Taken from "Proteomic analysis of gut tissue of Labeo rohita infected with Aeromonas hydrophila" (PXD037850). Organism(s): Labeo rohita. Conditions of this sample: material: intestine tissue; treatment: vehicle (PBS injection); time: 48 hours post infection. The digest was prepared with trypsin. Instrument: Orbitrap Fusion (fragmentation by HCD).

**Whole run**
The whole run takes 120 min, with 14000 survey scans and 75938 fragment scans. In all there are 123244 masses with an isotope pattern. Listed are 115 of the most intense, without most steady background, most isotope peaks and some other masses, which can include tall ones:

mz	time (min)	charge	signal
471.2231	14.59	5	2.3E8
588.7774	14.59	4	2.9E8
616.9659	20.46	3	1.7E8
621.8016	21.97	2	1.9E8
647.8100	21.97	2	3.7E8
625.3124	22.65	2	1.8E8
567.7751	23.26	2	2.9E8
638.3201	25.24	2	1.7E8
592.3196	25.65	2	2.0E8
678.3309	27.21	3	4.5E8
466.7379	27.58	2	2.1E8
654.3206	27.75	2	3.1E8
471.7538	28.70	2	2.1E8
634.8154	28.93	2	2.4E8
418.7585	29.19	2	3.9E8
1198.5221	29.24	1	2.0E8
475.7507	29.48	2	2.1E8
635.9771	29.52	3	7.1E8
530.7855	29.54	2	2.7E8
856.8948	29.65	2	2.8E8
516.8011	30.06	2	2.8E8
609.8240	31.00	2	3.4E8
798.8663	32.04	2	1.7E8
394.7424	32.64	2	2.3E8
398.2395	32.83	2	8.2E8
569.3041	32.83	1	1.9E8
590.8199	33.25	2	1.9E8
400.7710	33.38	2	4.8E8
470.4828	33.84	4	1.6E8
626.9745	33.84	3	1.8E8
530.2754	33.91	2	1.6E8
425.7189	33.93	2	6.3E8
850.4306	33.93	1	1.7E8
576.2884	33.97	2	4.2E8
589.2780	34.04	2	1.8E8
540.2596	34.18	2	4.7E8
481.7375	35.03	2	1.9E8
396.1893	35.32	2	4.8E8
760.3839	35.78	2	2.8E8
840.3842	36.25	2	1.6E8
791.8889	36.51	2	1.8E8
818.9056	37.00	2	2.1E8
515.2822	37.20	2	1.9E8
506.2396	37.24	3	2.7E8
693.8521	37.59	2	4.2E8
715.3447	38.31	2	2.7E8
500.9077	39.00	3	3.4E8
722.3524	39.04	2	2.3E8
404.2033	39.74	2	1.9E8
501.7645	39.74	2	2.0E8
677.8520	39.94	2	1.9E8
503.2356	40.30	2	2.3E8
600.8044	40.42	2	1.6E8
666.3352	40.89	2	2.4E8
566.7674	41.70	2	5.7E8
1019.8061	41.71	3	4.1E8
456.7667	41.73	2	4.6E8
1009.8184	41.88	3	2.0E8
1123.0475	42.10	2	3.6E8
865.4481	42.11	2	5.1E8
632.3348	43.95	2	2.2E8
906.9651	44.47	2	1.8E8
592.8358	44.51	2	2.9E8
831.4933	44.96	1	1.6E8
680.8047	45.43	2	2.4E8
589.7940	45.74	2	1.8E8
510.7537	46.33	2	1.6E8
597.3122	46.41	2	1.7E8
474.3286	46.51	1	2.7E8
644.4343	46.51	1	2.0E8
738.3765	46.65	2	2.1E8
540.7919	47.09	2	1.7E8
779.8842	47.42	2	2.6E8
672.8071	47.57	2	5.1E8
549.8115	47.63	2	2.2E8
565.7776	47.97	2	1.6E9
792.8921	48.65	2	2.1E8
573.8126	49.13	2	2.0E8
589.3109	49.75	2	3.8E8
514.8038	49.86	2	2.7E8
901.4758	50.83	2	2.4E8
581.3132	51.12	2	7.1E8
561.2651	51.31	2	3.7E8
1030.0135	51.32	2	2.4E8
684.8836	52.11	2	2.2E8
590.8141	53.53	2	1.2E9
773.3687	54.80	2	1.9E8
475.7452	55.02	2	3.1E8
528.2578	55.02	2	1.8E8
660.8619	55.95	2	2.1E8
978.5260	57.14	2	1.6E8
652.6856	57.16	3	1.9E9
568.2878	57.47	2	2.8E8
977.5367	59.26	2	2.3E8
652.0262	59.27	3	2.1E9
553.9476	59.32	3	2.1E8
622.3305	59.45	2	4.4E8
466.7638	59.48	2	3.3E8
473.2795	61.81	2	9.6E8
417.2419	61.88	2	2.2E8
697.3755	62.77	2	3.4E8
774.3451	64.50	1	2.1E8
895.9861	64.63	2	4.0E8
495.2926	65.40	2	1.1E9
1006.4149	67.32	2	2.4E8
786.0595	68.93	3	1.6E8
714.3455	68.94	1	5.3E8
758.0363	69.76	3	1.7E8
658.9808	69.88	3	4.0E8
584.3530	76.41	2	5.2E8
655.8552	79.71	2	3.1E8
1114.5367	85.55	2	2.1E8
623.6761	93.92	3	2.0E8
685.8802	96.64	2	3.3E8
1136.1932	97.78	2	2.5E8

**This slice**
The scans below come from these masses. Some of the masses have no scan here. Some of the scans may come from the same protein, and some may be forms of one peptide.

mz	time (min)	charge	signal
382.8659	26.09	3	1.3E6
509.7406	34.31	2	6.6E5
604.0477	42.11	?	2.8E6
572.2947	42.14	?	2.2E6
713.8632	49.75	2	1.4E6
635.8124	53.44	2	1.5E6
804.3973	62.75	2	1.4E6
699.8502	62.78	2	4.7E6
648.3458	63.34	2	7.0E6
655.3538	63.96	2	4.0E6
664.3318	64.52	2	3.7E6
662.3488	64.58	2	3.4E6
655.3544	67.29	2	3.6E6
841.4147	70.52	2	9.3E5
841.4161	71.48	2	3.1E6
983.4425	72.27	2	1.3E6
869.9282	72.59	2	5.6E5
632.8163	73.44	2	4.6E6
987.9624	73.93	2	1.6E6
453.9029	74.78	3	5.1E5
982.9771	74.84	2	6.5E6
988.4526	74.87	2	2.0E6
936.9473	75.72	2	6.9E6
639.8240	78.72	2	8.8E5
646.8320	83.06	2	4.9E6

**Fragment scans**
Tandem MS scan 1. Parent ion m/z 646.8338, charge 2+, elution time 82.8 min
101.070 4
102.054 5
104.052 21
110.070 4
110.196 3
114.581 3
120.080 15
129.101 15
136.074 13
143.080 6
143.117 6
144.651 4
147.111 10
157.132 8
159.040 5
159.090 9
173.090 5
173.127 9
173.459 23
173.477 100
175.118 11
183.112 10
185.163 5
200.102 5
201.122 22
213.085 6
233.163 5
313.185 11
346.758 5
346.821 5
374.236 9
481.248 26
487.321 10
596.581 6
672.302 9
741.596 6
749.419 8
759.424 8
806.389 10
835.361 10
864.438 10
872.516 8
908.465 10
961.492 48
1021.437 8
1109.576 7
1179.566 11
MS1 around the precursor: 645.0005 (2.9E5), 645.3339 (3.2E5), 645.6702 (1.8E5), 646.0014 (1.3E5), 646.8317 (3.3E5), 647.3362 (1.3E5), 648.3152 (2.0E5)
Peptide call: ISMPDFDINLK
Confidence in the match: 99%
Close rivals: none
Labelled peaks:
Imm-M 104.05
Imm-F 120.08
y1-H2O 129.10
y1 147.11
a2 173.13
b2-H2O 183.11
b2 201.12
y3 374.24
y8++ 481.25
y4 487.32
y6 749.42
y7 864.44
y8 961.49
y10 1179.57

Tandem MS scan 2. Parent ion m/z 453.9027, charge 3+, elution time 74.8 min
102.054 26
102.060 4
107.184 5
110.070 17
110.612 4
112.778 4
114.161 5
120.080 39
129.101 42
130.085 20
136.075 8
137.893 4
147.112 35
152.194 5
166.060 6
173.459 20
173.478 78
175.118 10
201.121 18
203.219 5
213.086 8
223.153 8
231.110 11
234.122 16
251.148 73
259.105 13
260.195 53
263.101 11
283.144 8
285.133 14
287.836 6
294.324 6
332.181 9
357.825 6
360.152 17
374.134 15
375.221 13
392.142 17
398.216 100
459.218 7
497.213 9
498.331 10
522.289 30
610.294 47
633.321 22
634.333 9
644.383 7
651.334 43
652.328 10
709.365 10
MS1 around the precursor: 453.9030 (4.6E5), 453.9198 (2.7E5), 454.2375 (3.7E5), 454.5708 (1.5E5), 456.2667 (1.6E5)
Peptide call: LHFPDVEFDIK
Confidence in the match: 99%
Close rivals: none
Labelled peaks:
Imm-E 102.05
Imm-H 110.07
Imm-F 120.08
y1-H2O 129.10
y1-NH3 130.09
y1 147.11
internal PD 213.09
a2 223.15
b2 251.15
y2 260.20
internal FD 263.10
internal HF 285.13
internal FPD 360.15
internal EFD-H2O 374.13
y3 375.22
internal EFD 392.14
b3 398.22
internal FPDV 459.22
internal HFPD 497.21
y4 522.29
b5 610.29
y5-H2O 633.32
y5 651.33
b6 709.37

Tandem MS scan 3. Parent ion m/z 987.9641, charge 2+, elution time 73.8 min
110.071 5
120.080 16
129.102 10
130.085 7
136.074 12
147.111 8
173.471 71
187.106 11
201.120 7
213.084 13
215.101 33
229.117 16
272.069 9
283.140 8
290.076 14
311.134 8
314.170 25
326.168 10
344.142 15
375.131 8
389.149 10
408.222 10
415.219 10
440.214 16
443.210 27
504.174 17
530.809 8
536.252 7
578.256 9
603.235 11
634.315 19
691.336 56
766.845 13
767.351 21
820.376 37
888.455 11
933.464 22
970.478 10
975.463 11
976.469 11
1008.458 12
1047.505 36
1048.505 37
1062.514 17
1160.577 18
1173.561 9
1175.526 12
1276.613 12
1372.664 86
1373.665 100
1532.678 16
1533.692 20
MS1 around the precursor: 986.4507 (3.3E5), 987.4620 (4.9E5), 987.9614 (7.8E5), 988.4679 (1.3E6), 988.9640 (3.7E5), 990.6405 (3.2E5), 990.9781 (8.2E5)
Peptide call: VDVEC[+57.0215]PDINIEGPEGGFK
Confidence in the match: 99%
Close rivals: none
Labelled peaks:
Imm-F 120.08
y1-H2O 129.10
y1-NH3 130.09
y1 147.11
a2 187.11
internal VE-CO 201.12
internal PD 213.08
b2 215.10
internal VE 229.12
internal EC[+57.0215]-H2O 272.07
internal EC[+57.0215] 290.08
b3 314.17
internal PDI 326.17
internal DVE 344.14
internal VEC[+57.0215] 389.15
y4 408.22
a4 415.22
b4 443.21
internal DVEC[+57.0215] 504.17
b5 603.24
y6 634.32
y7 691.34
y14++ 766.85
y14++ M+1 767.35
y8 820.38
y9 933.46
y10 1047.51
y10 M+1 1048.51
y11 1160.58
y13 1372.66
y13 M+1 1373.67
y14 1532.68
y14 M+1 1533.69

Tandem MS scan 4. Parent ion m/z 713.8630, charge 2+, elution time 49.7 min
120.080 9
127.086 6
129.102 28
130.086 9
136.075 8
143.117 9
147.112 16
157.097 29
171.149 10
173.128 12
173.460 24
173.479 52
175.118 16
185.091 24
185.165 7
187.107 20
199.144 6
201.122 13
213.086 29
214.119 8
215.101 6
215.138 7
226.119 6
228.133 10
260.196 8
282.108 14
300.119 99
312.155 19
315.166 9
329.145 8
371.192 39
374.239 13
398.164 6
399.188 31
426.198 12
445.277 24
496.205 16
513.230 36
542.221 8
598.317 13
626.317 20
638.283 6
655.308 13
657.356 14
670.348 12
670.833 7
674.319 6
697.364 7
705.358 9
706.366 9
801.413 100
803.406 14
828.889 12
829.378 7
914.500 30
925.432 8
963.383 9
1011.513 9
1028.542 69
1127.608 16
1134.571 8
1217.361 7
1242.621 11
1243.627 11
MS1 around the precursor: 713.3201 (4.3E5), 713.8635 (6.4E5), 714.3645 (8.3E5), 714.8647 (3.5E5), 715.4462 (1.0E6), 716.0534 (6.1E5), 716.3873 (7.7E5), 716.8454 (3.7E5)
Peptide call: SPDVNISGPDANIK
Confidence in the match: 99%
Close rivals: none
Labelled peaks:
y1-H2O 129.10
y1-NH3 130.09
y1 147.11
a2 157.10
internal IS-CO 173.13
b2 185.09
internal DV-CO 187.11
internal IS 201.12
internal PD 213.09
internal VN 214.12
internal DV 215.10
internal NI 228.13
y2 260.20
b3-H2O 282.11
b3 300.12
internal PDV 312.16
internal NIS 315.17
internal DVN 329.15
a4 371.19
y3 374.24
internal PDAN 398.16
b4 399.19
internal PDVN 426.20
y4 445.28
b5-NH3 496.21
b5 513.23
a6 598.32
b6 626.32
y6 657.36
y13++ 670.35
y7-NH3 697.36
prec-NH3++ 705.36
y8 801.41
y9 914.50
y10-NH3 1011.51
y10 1028.54
y11 1127.61
y12 1242.62
y12 M+1 1243.63

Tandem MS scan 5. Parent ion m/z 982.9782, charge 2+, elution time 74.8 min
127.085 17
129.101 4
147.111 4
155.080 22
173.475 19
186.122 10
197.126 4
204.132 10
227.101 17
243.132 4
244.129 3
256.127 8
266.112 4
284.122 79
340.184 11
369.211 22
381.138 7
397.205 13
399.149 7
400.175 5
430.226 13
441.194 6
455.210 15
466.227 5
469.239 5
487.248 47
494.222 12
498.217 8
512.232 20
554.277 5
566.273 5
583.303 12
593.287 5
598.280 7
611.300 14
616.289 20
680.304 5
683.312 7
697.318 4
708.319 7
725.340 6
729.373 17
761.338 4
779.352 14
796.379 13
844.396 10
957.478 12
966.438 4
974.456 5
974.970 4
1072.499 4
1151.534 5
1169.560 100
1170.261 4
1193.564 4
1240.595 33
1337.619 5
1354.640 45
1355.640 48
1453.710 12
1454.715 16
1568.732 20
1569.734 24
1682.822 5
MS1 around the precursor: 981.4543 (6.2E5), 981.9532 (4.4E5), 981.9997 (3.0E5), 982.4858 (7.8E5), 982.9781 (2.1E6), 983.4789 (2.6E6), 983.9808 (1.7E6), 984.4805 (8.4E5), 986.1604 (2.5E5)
Peptide call: GPEIDVNAPDLDIEGPEGK
Confidence in the match: 99%
Close rivals: none
Labelled peaks:
a2 127.09
y1-H2O 129.10
y1 147.11
b2 155.08
y2-H2O 186.12
y2 204.13
internal PE 227.10
internal EI 243.13
a3 256.13
b3-H2O 266.11
b3 284.12
internal PEI 340.18
a4 369.21
b4 397.21
y4 430.23
internal PDLD 441.19
internal PEID 455.21
y5-H2O 469.24
y5 487.25
b5-H2O 494.22
b5 512.23
internal PEIDV 554.28
a6 583.30
b6-H2O 593.29
y6-H2O 598.28
b6 611.30
y6 616.29
b7-NH3 708.32
b7 725.34
y7 729.37
b8-NH3 779.35
b8 796.38
y8 844.40
y9 957.48
prec-NH3++ 974.46
y10 1072.50
y11 1169.56
y12 1240.60
y13-NH3 1337.62
y13 1354.64
y13 M+1 1355.64
y14 1453.71
y14 M+1 1454.72
y15 1568.73
y15 M+1 1569.73

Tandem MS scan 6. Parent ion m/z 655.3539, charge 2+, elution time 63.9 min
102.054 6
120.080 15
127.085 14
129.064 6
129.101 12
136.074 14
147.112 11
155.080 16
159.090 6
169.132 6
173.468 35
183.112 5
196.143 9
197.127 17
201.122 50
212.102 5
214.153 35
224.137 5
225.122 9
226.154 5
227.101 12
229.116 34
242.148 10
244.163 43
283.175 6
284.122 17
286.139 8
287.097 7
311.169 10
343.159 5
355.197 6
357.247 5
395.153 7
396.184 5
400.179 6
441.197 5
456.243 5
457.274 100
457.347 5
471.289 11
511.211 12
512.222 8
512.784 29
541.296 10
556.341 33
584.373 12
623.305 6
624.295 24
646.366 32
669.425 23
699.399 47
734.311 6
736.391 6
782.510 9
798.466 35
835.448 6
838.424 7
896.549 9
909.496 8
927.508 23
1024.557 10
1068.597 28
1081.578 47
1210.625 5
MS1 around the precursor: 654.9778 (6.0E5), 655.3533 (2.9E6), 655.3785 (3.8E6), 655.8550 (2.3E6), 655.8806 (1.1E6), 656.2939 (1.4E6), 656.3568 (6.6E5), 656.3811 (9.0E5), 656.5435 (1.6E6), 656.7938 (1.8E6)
Peptide call: VEGPEVDINLPK
Confidence in the match: 99%
Close rivals: none
Labelled peaks:
Imm-E 102.05
y1-H2O 129.10
y1 147.11
a2 201.12
y2-H2O 226.15
b2 229.12
y2 244.16
internal EGP 284.12
b3 286.14
internal DIN 343.16
y3 357.25
internal PEVD 441.20
internal DINL 456.24
y4 471.29
y9++ 512.78
y10++ 541.30
y5 584.37
y6 699.40
y7 798.47
y8-H2O 909.50
y8 927.51
y9 1024.56
y10 1081.58
y11 1210.63
Looks chimeric with: QIGDNLIVPGGVK [z=2] - b2 242.15, y5 457.27, y6 556.34, y7 669.43, y8 782.51, y9 896.55, y11 1068.60

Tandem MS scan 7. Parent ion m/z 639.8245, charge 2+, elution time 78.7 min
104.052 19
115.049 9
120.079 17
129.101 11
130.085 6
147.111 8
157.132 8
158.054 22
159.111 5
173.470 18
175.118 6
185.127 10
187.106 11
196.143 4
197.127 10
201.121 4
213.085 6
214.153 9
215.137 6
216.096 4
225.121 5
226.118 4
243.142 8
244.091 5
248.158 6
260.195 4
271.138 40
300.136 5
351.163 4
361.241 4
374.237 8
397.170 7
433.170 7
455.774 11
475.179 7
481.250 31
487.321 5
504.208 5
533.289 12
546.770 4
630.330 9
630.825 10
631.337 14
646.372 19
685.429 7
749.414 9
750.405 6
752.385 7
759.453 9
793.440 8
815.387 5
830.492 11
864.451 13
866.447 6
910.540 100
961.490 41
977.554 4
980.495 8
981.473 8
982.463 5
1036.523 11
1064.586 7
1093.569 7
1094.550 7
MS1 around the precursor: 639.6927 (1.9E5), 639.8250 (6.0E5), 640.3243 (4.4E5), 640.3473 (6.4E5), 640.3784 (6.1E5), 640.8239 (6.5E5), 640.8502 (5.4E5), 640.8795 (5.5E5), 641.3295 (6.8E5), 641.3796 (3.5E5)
Peptide call: VSMPDFDINLK
Confidence in the match: 99%
Close rivals: none
Labelled peaks:
Imm-M 104.05
Imm-F 120.08
y1-H2O 129.10
y1-NH3 130.09
y1 147.11
a2 159.11
b2 187.11
y2 260.20
b3-H2O 300.14
y3 374.24
internal PDFD 475.18
y8++ 481.25
y4 487.32
y9++ 546.77
y6 749.41
y8 961.49

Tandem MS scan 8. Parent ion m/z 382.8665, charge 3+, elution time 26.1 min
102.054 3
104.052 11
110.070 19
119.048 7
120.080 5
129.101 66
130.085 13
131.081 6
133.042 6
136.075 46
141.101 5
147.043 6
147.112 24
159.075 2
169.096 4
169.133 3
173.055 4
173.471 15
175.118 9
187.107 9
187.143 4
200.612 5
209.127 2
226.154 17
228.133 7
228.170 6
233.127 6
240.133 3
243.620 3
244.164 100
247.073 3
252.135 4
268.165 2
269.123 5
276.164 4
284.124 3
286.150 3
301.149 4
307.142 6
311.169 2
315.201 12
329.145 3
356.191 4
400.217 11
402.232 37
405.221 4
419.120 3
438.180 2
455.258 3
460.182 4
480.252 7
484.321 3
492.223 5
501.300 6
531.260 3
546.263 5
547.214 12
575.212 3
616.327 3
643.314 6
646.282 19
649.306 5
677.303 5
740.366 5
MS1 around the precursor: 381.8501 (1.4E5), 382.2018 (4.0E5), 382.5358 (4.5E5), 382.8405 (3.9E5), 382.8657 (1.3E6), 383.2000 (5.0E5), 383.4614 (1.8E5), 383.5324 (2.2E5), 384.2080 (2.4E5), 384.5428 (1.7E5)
Peptide call: VKGDMDVSAPK
Confidence in the match: 99%
Close rivals: none
Labelled peaks:
Imm-M 104.05
y1-H2O 129.10
y1-NH3 130.09
internal SA-CO 131.08
internal AP-CO 141.10
y1 147.11
internal SA 159.08
internal AP 169.10
internal GD 173.06
internal VS 187.11
b4++ 200.61
y2-H2O 226.15
b2 228.17
y2 244.16
internal DM 247.07
b3-NH3 268.17
internal KGD 301.15
y9+++ 307.14
y3 315.20
b4 400.22
y4 402.23
internal GDMD 419.12
b10-NH3++ 492.22
y5 501.30
b5 531.26
y6 616.33
b6 646.28

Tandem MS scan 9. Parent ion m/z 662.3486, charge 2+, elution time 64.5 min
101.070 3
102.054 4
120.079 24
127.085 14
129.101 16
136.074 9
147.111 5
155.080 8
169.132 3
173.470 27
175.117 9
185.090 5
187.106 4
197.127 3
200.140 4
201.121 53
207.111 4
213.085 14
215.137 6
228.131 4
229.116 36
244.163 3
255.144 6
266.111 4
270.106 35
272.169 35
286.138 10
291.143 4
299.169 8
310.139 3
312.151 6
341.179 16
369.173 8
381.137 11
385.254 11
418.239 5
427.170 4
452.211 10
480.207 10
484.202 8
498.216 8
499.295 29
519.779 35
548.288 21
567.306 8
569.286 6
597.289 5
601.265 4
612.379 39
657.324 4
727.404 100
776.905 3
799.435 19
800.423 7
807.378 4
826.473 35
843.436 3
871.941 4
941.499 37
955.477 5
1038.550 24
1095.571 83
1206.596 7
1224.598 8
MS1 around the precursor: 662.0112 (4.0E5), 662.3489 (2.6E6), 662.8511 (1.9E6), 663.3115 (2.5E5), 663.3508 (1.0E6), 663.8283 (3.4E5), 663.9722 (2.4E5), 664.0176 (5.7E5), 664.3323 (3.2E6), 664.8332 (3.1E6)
Peptide call: VEGPDVDINLPR
Confidence in the match: 99%
Close rivals: none
Labelled peaks:
Imm-E 102.05
internal GP-CO 127.09
internal GP 155.08
y1 175.12
internal PD-CO 185.09
internal IN-CO 200.14
a2 201.12
internal PD 213.09
internal IN 228.13
b2 229.12
y2-NH3 255.14
internal GPD 270.11
y2 272.17
b3 286.14
internal PDV 312.15
internal GPDV 369.17
y3 385.25
b5-H2O 480.21
b5 498.22
y4 499.30
y9++ 519.78
y10++ 548.29
a6 569.29
b6 597.29
y5 612.38
y6 727.40
b8-H2O 807.38
y7 826.47
y8 941.50
y9 1038.55
y10 1095.57
y11-H2O 1206.60

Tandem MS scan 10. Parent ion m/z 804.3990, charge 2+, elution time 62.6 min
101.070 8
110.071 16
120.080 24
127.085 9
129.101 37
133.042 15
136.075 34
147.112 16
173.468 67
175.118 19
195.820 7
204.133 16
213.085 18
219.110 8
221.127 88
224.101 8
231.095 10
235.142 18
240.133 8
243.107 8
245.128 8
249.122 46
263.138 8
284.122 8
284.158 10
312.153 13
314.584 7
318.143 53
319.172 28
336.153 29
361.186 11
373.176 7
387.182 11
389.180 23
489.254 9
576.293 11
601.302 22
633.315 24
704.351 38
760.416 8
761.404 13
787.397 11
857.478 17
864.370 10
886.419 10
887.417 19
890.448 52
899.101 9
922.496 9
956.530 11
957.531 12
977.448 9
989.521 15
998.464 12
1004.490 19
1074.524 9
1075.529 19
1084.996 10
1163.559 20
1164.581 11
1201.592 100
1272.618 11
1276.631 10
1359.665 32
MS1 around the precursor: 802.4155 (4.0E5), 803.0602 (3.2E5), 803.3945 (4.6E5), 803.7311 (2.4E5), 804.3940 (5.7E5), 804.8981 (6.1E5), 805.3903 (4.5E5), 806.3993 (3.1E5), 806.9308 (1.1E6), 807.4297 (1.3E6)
Peptide call: TFSAPDVSVAGSGIN[+0.9840]GK
Confidence in the match: 95%
Close rivals: none
Labelled peaks:
Imm-F 120.08
y1-H2O 129.10
y1 147.11
y2 204.13
internal PD 213.09
a2 221.13
b2 249.12
internal APD 284.12
internal PDV 312.15
b3-H2O 318.14
b3 336.15
b4-H2O 389.18
y6 576.29
y13++ 601.30
y7 633.32
y8 704.35
b9-H2O 886.42
y10 890.45
y11 989.52
y13 1201.59
y15 1359.67

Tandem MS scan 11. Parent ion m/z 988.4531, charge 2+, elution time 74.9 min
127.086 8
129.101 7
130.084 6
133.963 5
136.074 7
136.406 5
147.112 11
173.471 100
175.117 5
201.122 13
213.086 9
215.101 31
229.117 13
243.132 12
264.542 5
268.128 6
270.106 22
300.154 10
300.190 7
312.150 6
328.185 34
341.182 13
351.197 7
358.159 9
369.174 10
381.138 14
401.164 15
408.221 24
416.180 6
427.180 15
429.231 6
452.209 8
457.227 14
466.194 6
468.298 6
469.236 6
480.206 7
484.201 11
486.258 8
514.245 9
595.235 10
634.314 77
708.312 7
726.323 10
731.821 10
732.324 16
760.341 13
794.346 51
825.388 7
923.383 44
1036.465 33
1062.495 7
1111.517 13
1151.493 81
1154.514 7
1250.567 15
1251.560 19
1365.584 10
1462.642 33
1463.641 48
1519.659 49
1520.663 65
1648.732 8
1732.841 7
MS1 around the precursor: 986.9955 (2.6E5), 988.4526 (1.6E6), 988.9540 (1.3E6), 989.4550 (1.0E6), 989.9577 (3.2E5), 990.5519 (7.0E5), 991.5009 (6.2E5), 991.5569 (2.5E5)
Peptide call: VDIEGPDVDIEC[+57.0215]PEGGFK
Confidence in the match: 99%
Close rivals: none
Labelled peaks:
y1-H2O 129.10
y1-NH3 130.08
y1 147.11
internal DI-CO 201.12
internal PD 213.09
b2 215.10
internal DI 229.12
internal IE 243.13
internal GPD 270.11
internal IEG 300.15
a3 300.19
internal PDV 312.15
b3 328.19
y3 351.20
internal DIE 358.16
internal GPDV 369.17
y4 408.22
internal PDVD 427.18
a4 429.23
b4 457.23
b5 514.25
y6 634.31
b7-H2O 708.31
b7 726.32
y13++ 731.82
y13++ M+1 732.32
y14++ 760.34
y7 794.35
b8 825.39
y8 923.38
y9 1036.47
y10 1151.49
y11 1250.57
y11 M+1 1251.56
y12 1365.58
y13 1462.64
y13 M+1 1463.64
y14 1519.66
y14 M+1 1520.66

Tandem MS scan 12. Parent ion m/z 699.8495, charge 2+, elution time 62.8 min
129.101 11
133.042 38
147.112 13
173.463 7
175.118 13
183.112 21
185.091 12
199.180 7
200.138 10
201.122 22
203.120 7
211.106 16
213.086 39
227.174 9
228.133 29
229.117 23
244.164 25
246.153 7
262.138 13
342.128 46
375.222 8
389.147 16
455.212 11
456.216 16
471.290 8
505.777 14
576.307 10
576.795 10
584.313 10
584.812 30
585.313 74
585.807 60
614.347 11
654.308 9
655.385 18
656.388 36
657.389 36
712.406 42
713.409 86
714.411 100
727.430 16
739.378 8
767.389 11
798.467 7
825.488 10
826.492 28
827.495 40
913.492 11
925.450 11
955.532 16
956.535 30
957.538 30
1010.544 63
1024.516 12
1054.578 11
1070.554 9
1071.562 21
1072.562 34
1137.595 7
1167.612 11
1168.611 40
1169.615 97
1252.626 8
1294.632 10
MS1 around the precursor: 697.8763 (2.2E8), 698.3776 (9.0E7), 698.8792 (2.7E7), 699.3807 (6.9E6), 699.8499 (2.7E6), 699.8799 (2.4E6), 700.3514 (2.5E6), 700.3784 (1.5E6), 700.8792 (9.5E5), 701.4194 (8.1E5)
Peptide call: VEC[+57.0215]PDVDINLPK
Confidence in the match: 99%
Close rivals: none
Labelled peaks:
y1-H2O 129.10
Imm-C(cam) 133.04
y1 147.11
a2 201.12
b2-H2O 211.11
b2 229.12
y2 244.16
b3 389.15
y4 471.29
y9++ 505.78
y7 798.47
y8 913.49
y9 1010.54

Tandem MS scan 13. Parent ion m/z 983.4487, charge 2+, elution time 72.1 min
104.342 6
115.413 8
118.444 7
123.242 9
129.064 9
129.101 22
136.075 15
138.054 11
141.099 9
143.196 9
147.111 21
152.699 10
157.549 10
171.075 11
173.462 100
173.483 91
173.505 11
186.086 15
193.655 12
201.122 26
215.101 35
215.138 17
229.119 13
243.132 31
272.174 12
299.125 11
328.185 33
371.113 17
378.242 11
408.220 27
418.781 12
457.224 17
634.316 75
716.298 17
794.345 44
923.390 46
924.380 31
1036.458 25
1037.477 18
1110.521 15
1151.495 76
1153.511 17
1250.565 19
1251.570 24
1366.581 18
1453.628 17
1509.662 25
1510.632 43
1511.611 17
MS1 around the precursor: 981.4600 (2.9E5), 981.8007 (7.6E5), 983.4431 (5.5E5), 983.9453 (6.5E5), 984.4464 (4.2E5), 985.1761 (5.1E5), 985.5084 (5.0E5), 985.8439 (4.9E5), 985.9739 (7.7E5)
Peptide call: VDIEGSDVDIEC[+57.0215]PEGGFK
Confidence in the match: 90%
Close rivals: none
Labelled peaks:
y1-H2O 129.10
y1 147.11
b2 215.10
b3 328.19
y4 408.22
b4 457.22
y6 634.32
b7 716.30
y7 794.35
y8 923.39
y9 1036.46
y10 1151.50
y11 1250.57
y11 M+1 1251.57

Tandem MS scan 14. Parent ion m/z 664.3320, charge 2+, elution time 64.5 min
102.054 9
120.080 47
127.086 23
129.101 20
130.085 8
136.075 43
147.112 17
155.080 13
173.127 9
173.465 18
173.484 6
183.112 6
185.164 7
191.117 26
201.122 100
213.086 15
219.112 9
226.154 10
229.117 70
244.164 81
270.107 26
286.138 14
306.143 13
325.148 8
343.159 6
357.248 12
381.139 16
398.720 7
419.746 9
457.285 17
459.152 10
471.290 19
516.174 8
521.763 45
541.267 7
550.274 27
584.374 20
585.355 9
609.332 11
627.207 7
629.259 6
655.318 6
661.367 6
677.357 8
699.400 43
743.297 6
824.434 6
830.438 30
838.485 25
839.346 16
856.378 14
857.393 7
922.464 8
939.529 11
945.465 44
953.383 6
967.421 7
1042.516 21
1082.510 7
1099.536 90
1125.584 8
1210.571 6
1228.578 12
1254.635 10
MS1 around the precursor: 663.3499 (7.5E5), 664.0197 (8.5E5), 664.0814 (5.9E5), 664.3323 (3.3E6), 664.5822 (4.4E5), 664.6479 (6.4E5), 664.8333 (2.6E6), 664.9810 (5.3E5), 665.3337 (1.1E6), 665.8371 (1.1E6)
Peptide call: VEGPDMDINLPK
Confidence in the match: 99%
Close rivals: none
Labelled peaks:
Imm-E 102.05
internal GP-CO 127.09
y1-H2O 129.10
y1-NH3 130.09
y1 147.11
internal GP 155.08
a2 201.12
internal PD 213.09
y2-H2O 226.15
b2 229.12
y2 244.16
internal GPD 270.11
b3 286.14
internal DIN 343.16
y3 357.25
internal PDMD 459.15
y4 471.29
y9++ 521.76
y10-H2O++ 541.27
y10++ 550.27
y5 584.37
b6 629.26
prec-H2O++ 655.32
y6 699.40
y7 830.44
y8 945.47
y9 1042.52
y10-NH3 1082.51
y10 1099.54
y11-H2O 1210.57
y11 1228.58
Looks chimeric with: AFTGFIVEADTPGVQPGRK [z=3] - b2 219.11, y4 457.29, y8 838.49, y9 939.53, y12 1254.64

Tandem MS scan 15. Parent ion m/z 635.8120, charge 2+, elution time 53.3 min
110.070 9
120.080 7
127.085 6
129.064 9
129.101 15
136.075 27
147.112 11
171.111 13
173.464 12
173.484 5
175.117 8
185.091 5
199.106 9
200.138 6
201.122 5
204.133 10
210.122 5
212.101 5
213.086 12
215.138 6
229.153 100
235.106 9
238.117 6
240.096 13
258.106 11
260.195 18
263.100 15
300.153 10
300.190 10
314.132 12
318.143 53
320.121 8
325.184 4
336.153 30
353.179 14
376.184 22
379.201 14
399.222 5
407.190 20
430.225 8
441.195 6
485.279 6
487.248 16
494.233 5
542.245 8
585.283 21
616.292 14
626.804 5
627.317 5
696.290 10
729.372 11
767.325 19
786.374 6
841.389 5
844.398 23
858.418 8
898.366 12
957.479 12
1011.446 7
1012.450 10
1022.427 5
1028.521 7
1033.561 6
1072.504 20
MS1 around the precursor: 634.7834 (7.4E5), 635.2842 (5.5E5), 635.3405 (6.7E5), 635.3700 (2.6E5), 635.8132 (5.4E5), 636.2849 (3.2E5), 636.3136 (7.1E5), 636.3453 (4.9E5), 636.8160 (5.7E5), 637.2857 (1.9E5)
Peptide call: TPDLDIEGPEGK
Confidence in the match: 99%
Close rivals: none
Labelled peaks:
y1-H2O 129.10
y1 147.11
a2 171.11
b2 199.11
y2 204.13
internal IEG 300.15
b3 314.13
y4 430.23
internal PDLD 441.20
y5 487.25
b5 542.25
y11++ 585.28
y6 616.29
prec-H2O++ 626.80
y7 729.37
b8 841.39
y8 844.40
y9 957.48
y10 1072.50

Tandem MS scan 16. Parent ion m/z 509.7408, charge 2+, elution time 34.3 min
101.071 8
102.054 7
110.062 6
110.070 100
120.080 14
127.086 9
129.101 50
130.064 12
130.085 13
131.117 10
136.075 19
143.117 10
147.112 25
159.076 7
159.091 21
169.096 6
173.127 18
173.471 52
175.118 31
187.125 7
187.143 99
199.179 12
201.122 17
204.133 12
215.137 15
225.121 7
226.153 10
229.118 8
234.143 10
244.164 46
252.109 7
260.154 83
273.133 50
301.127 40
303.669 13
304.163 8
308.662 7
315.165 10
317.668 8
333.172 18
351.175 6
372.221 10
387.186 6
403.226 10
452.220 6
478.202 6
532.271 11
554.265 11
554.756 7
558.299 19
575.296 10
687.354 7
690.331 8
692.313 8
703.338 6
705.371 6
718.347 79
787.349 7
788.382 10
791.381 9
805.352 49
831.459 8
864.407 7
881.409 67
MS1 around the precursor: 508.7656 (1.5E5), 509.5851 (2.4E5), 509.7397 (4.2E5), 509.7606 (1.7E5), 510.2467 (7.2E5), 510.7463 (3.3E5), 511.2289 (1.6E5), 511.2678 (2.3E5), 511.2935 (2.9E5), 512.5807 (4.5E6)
Peptide call: HYWEVER
Confidence in the match: 99%
Close rivals: none
Labelled peaks:
Imm-E 102.05
Imm-H 110.07
Imm-Y 136.08
Imm-W 159.09
y1 175.12
a2 273.13
b2 301.13
y2 304.16
y3 403.23
y4 532.27
y5 718.35
y6 881.41

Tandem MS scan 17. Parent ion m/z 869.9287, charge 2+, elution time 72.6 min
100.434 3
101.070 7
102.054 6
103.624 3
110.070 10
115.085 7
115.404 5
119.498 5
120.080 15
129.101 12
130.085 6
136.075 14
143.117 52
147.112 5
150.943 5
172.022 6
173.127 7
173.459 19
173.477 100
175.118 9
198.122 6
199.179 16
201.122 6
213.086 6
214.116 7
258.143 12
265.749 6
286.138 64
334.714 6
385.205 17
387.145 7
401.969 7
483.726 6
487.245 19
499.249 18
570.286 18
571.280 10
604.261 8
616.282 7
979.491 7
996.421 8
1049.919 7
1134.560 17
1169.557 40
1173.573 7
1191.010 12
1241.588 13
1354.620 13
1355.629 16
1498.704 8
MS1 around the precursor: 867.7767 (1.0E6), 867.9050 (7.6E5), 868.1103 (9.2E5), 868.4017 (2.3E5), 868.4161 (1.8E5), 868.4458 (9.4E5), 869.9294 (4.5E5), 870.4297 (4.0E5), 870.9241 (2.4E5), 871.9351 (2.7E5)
Peptide call: [+57.0215]-IDVNAPDLDIEGPEGK
Confidence in the match: 20%
Close rivals: [+57.0215]-IDVNAPDLDLEGPEGK, 20%
Labelled peaks under the best match:
Imm-E 102.05
y1-H2O 129.10
y1-NH3 130.09
a1 143.12
y1 147.11
a2 258.14
b2 286.14
b3 385.21
y5 487.25
b4 499.25
b5 570.29
y6 616.28
y11 1169.56
y13 1354.62
y13 M+1 1355.63

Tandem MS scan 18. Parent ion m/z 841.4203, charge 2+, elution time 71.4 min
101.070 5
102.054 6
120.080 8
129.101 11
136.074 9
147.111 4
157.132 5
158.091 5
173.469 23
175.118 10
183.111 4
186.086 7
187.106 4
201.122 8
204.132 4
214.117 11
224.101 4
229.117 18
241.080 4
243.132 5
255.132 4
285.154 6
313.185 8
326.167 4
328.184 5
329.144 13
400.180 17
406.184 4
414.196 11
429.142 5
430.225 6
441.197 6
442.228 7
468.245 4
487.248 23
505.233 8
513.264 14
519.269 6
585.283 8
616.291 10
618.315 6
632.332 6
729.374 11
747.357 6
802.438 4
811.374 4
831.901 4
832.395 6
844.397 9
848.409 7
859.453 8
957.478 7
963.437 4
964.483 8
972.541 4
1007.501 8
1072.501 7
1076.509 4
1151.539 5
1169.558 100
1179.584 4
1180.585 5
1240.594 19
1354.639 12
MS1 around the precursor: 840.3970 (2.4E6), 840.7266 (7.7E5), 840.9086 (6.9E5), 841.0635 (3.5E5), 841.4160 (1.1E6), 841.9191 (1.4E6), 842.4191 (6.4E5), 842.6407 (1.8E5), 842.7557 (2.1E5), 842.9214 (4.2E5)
Peptide call: IDVNAPDLDIEGPEGK
Confidence in the match: 50%
Close rivals: IDVNAPDLDLEGPEGK, 50%
Labelled peaks under the best match:
Imm-E 102.05
y1-H2O 129.10
y1 147.11
internal NA-CO 158.09
internal NA 186.09
y2-NH3 187.11
a2 201.12
y2 204.13
internal VN 214.12
b2 229.12
internal IE 243.13
internal VNA 285.15
internal PDL 326.17
b3 328.18
internal DVN 329.14
internal DVNA 400.18
y4 430.23
internal PDLD 441.20
b4 442.23
y5 487.25
b5 513.26
y11++ 585.28
y6 616.29
y7 729.37
y8 844.40
y9 957.48
y10 1072.50
y11-H2O 1151.54
y11 1169.56
y12 1240.59
y13 1354.64

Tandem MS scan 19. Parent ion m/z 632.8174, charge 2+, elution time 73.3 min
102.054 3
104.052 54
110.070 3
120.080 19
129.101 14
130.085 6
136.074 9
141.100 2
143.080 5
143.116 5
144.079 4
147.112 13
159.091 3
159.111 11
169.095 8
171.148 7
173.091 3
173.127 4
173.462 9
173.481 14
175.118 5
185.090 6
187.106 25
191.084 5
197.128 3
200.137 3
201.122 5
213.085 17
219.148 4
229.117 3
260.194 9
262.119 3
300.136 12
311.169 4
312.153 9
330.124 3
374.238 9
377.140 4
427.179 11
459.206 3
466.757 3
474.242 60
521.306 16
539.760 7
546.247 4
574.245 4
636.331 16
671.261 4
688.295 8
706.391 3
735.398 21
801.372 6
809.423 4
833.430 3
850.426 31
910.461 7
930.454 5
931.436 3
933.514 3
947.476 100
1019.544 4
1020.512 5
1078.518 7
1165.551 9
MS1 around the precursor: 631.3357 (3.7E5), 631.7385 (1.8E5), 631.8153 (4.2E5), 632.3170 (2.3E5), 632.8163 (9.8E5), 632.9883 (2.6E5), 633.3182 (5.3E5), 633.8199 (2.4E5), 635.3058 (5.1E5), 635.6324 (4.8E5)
Peptide call: VSMPDVDFNLK
Confidence in the match: 99%
Close rivals: none
Labelled peaks:
Imm-M 104.05
Imm-F 120.08
y1-H2O 129.10
y1-NH3 130.09
y1 147.11
a2 159.11
b2-H2O 169.10
internal PD-CO 185.09
b2 187.11
internal PD 213.09
y2 260.19
internal FN 262.12
b3-H2O 300.14
internal PDV 312.15
y3 374.24
internal DFN 377.14
internal PDVD 427.18
y8++ 474.24
y4 521.31
y9++ 539.76
internal PDVDF 574.25
y5 636.33
y6 735.40
y7 850.43
y8-NH3 930.45
y8 947.48
y9 1078.52
y10 1165.55

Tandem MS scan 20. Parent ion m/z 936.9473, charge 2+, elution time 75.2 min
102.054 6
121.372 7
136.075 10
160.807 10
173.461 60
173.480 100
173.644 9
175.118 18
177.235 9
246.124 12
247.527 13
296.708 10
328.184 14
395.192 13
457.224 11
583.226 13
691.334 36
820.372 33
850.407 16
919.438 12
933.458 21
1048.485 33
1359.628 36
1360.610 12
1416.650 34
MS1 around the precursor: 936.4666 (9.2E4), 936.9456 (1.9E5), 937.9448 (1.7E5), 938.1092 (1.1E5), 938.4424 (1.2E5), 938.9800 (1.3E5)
Peptide call: VDIEGPDVDIEGPEGGFK
Confidence in the match: 90%
Close rivals: none
Labelled peaks:
Imm-E 102.05
b3 328.18
b4 457.22
y7 691.33
y8 820.37
y9 933.46
y10 1048.49
y13 1359.63
y14 1416.65

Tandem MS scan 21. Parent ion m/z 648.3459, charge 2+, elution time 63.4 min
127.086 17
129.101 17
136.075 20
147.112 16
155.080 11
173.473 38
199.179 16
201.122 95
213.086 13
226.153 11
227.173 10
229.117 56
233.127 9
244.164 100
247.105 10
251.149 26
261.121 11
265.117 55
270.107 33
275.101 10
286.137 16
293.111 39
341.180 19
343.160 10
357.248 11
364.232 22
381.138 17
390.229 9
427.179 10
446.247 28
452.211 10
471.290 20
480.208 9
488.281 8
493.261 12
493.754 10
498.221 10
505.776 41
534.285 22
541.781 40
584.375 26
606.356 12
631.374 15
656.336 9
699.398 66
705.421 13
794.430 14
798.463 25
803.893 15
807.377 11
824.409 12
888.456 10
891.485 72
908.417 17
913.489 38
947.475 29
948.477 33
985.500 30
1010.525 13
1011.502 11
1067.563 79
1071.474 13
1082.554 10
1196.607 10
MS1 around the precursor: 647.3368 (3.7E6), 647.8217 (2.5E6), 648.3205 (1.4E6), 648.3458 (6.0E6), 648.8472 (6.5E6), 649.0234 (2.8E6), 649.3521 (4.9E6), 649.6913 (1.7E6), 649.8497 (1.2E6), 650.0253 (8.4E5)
Peptide call: VEGPDVDINLPK
Confidence in the match: 99%
Close rivals: none
Labelled peaks:
internal GP-CO 127.09
y1-H2O 129.10
y1 147.11
internal GP 155.08
a2 201.12
internal PD 213.09
y2-H2O 226.15
b2 229.12
y2 244.16
internal GPD 270.11
b3 286.14
internal DIN 343.16
y3 357.25
internal PDVD 427.18
y4 471.29
b5-H2O 480.21
b5 498.22
y9++ 505.78
y10++ 534.29
y5 584.38
y6 699.40
y7 798.46
b8-H2O 807.38
y8 913.49
y10 1067.56
y11 1196.61
Looks chimeric with: EYLPYLQTAAK [z=2] - b2 293.11, y4 390.23, y6 631.37, y7 794.43, y8 891.49

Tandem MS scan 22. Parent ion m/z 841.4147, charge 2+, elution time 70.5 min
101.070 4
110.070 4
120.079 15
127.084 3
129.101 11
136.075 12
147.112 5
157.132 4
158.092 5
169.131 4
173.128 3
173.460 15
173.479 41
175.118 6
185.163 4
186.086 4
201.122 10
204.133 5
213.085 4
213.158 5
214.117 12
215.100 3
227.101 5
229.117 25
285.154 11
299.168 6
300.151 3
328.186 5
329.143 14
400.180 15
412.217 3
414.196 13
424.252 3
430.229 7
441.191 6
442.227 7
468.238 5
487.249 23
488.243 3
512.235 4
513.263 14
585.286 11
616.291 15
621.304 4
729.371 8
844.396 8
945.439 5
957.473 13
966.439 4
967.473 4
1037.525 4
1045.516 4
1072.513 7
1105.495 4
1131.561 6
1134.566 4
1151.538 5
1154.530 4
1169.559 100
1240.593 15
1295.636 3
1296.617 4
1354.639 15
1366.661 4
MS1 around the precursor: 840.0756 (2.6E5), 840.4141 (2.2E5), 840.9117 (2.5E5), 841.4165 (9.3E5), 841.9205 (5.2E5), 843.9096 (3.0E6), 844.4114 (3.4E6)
Peptide call: IDVNAPDLDIEGPEGK
Confidence in the match: 50%
Close rivals: IDVNAPDLDLEGPEGK, 50%
Labelled peaks under the best match:
y1-H2O 129.10
y1 147.11
internal NA-CO 158.09
internal NA 186.09
a2 201.12
y2 204.13
internal PD 213.09
internal VN 214.12
internal DV 215.10
internal PE 227.10
b2 229.12
internal VNA 285.15
internal IEG 300.15
b3 328.19
internal DVN 329.14
internal DVNA 400.18
y4-H2O 412.22
y8-NH3++ 414.20
y4 430.23
b4 442.23
y5 487.25
b5 513.26
y11++ 585.29
y6 616.29
y7 729.37
y8 844.40
y9 957.47
y10 1072.51
y11-H2O 1151.54
y11 1169.56
y12 1240.59
y13 1354.64

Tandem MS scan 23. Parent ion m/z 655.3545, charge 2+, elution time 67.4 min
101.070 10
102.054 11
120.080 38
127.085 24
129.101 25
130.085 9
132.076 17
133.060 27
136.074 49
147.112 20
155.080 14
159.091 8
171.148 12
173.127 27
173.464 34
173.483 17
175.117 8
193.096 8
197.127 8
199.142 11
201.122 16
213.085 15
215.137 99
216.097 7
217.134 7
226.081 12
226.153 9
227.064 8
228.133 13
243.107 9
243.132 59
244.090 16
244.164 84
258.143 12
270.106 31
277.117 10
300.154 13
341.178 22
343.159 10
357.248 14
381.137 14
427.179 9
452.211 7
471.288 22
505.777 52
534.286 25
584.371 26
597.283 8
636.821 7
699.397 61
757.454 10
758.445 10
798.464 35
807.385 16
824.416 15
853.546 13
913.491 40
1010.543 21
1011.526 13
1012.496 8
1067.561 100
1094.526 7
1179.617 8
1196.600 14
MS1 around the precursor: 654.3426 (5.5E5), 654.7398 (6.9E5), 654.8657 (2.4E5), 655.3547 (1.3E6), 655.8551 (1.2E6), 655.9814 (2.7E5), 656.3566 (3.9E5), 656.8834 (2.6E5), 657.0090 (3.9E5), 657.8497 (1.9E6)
Peptide call: LEGPDVDINLPK
Confidence in the match: 99%
Close rivals: none
Labelled peaks:
Imm-E 102.05
internal GP-CO 127.09
y1-H2O 129.10
y1-NH3 130.09
y1 147.11
internal GP 155.08
internal PD 213.09
a2 215.14
y2-H2O 226.15
internal IN 228.13
b2 243.13
y2 244.16
internal GPD 270.11
b3 300.15
internal DIN 343.16
y3 357.25
internal PDVD 427.18
y4 471.29
y9++ 505.78
y10++ 534.29
y5 584.37
y6 699.40
y7 798.46
y8 913.49
y9 1010.54
y10 1067.56
y11 1196.60

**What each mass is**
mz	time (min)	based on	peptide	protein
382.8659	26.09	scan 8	VKGDMDVSAPK	Neuroblast differentiation-associated AHNAK isoform X1 (A0A498NU79)
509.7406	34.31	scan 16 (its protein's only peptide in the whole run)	HYWEVER	NLR family CARD domain-containing protein 3 (A0ABQ8LEK5) (rests on one peptide)
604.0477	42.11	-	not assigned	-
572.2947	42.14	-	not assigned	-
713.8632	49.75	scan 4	SPDVNISGPDANIK	Neuroblast differentiation-associated AHNAK isoform X1 (A0A498NU79)
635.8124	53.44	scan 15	TPDLDIEGPEGK	Neuroblast differentiation-associated AHNAK isoform X1 (A0A498NU79)
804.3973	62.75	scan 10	TFSAPDVSVAGSGIN[+0.9840]GK	Neuroblast differentiation-associated AHNAK isoform X1 (A0A498NU79)
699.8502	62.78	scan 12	VEC[+57.0215]PDVDINLPK	Neuroblast differentiation-associated AHNAK isoform X1 (A0A498NU79)
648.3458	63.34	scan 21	VEGPDVDINLPK	Neuroblast differentiation-associated AHNAK isoform X1 (A0A498NU79)
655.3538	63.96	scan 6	VEGPEVDINLPK	Neuroblast differentiation-associated AHNAK isoform X1 (A0A498NU79)
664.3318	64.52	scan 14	VEGPDMDINLPK	Neuroblast differentiation-associated AHNAK isoform X1 (A0A498NU79)
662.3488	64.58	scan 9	VEGPDVDINLPR	Neuroblast differentiation-associated AHNAK isoform X1 (A0A498NU79)
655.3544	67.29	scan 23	LEGPDVDINLPK	Neuroblast differentiation-associated AHNAK isoform X1 (A0A498NU79)
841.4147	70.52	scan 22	IDVNAPDLDIEGPEGK (I or L uncertain)	Neuroblast differentiation-associated AHNAK isoform X1 (A0A498NU79)
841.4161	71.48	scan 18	IDVNAPDLDIEGPEGK (I or L uncertain)	Neuroblast differentiation-associated AHNAK isoform X1 (A0A498NU79)
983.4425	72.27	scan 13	VDIEGSDVDIEC[+57.0215]PEGGFK	Neuroblast differentiation-associated AHNAK isoform X1 (A0A498NU79)
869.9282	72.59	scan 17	[+57.0215]-IDVNAPDLDIEGPEGK (only a guess)	Neuroblast differentiation-associated AHNAK isoform X1 (A0A498NU79), if the peptide is right
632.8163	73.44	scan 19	VSMPDVDFNLK	Neuroblast differentiation-associated AHNAK isoform X1 (A0A498NU79)
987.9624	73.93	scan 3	VDVEC[+57.0215]PDINIEGPEGGFK	Neuroblast differentiation-associated AHNAK isoform X1 (A0A498NU79)
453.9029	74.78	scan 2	LHFPDVEFDIK	Neuroblast differentiation-associated AHNAK isoform X1 (A0A498NU79)
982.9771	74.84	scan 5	GPEIDVNAPDLDIEGPEGK	Neuroblast differentiation-associated AHNAK isoform X1 (A0A498NU79)
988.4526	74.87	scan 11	VDIEGPDVDIEC[+57.0215]PEGGFK	Neuroblast differentiation-associated AHNAK isoform X1 (A0A498NU79)
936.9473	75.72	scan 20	VDIEGPDVDIEGPEGGFK	Neuroblast differentiation-associated AHNAK isoform X1 (A0A498NU79)
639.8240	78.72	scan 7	VSMPDFDINLK	Neuroblast differentiation-associated AHNAK isoform X1 (A0A498NU79)
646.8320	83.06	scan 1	ISMPDFDINLK	Neuroblast differentiation-associated AHNAK isoform X1 (A0A498NU79)

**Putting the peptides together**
- Scans 1, 2, 3, 4, 5, 6, 7, 8, 9, 10, 11, 12, 13, 14, 15, 18, 19, 20, 21, 22 and 23: 20 peptides of Neuroblast differentiation-associated AHNAK isoform X1 (ROHU_014475, A0A498NU79). These scans cover residues 730-740, 750-767, 783-794, 801-819, 835-845, 869-886, 902-913, 1021-1032, 1735-1746, 1821-1838, 1854-1865, 1906-1916, 1998-2009, 2025-2035, 2092-2103, 2297-2314, 2613-2626, 2709-2719 and 2797-2813 of its 3796 residues. Scan 17 may belong here too.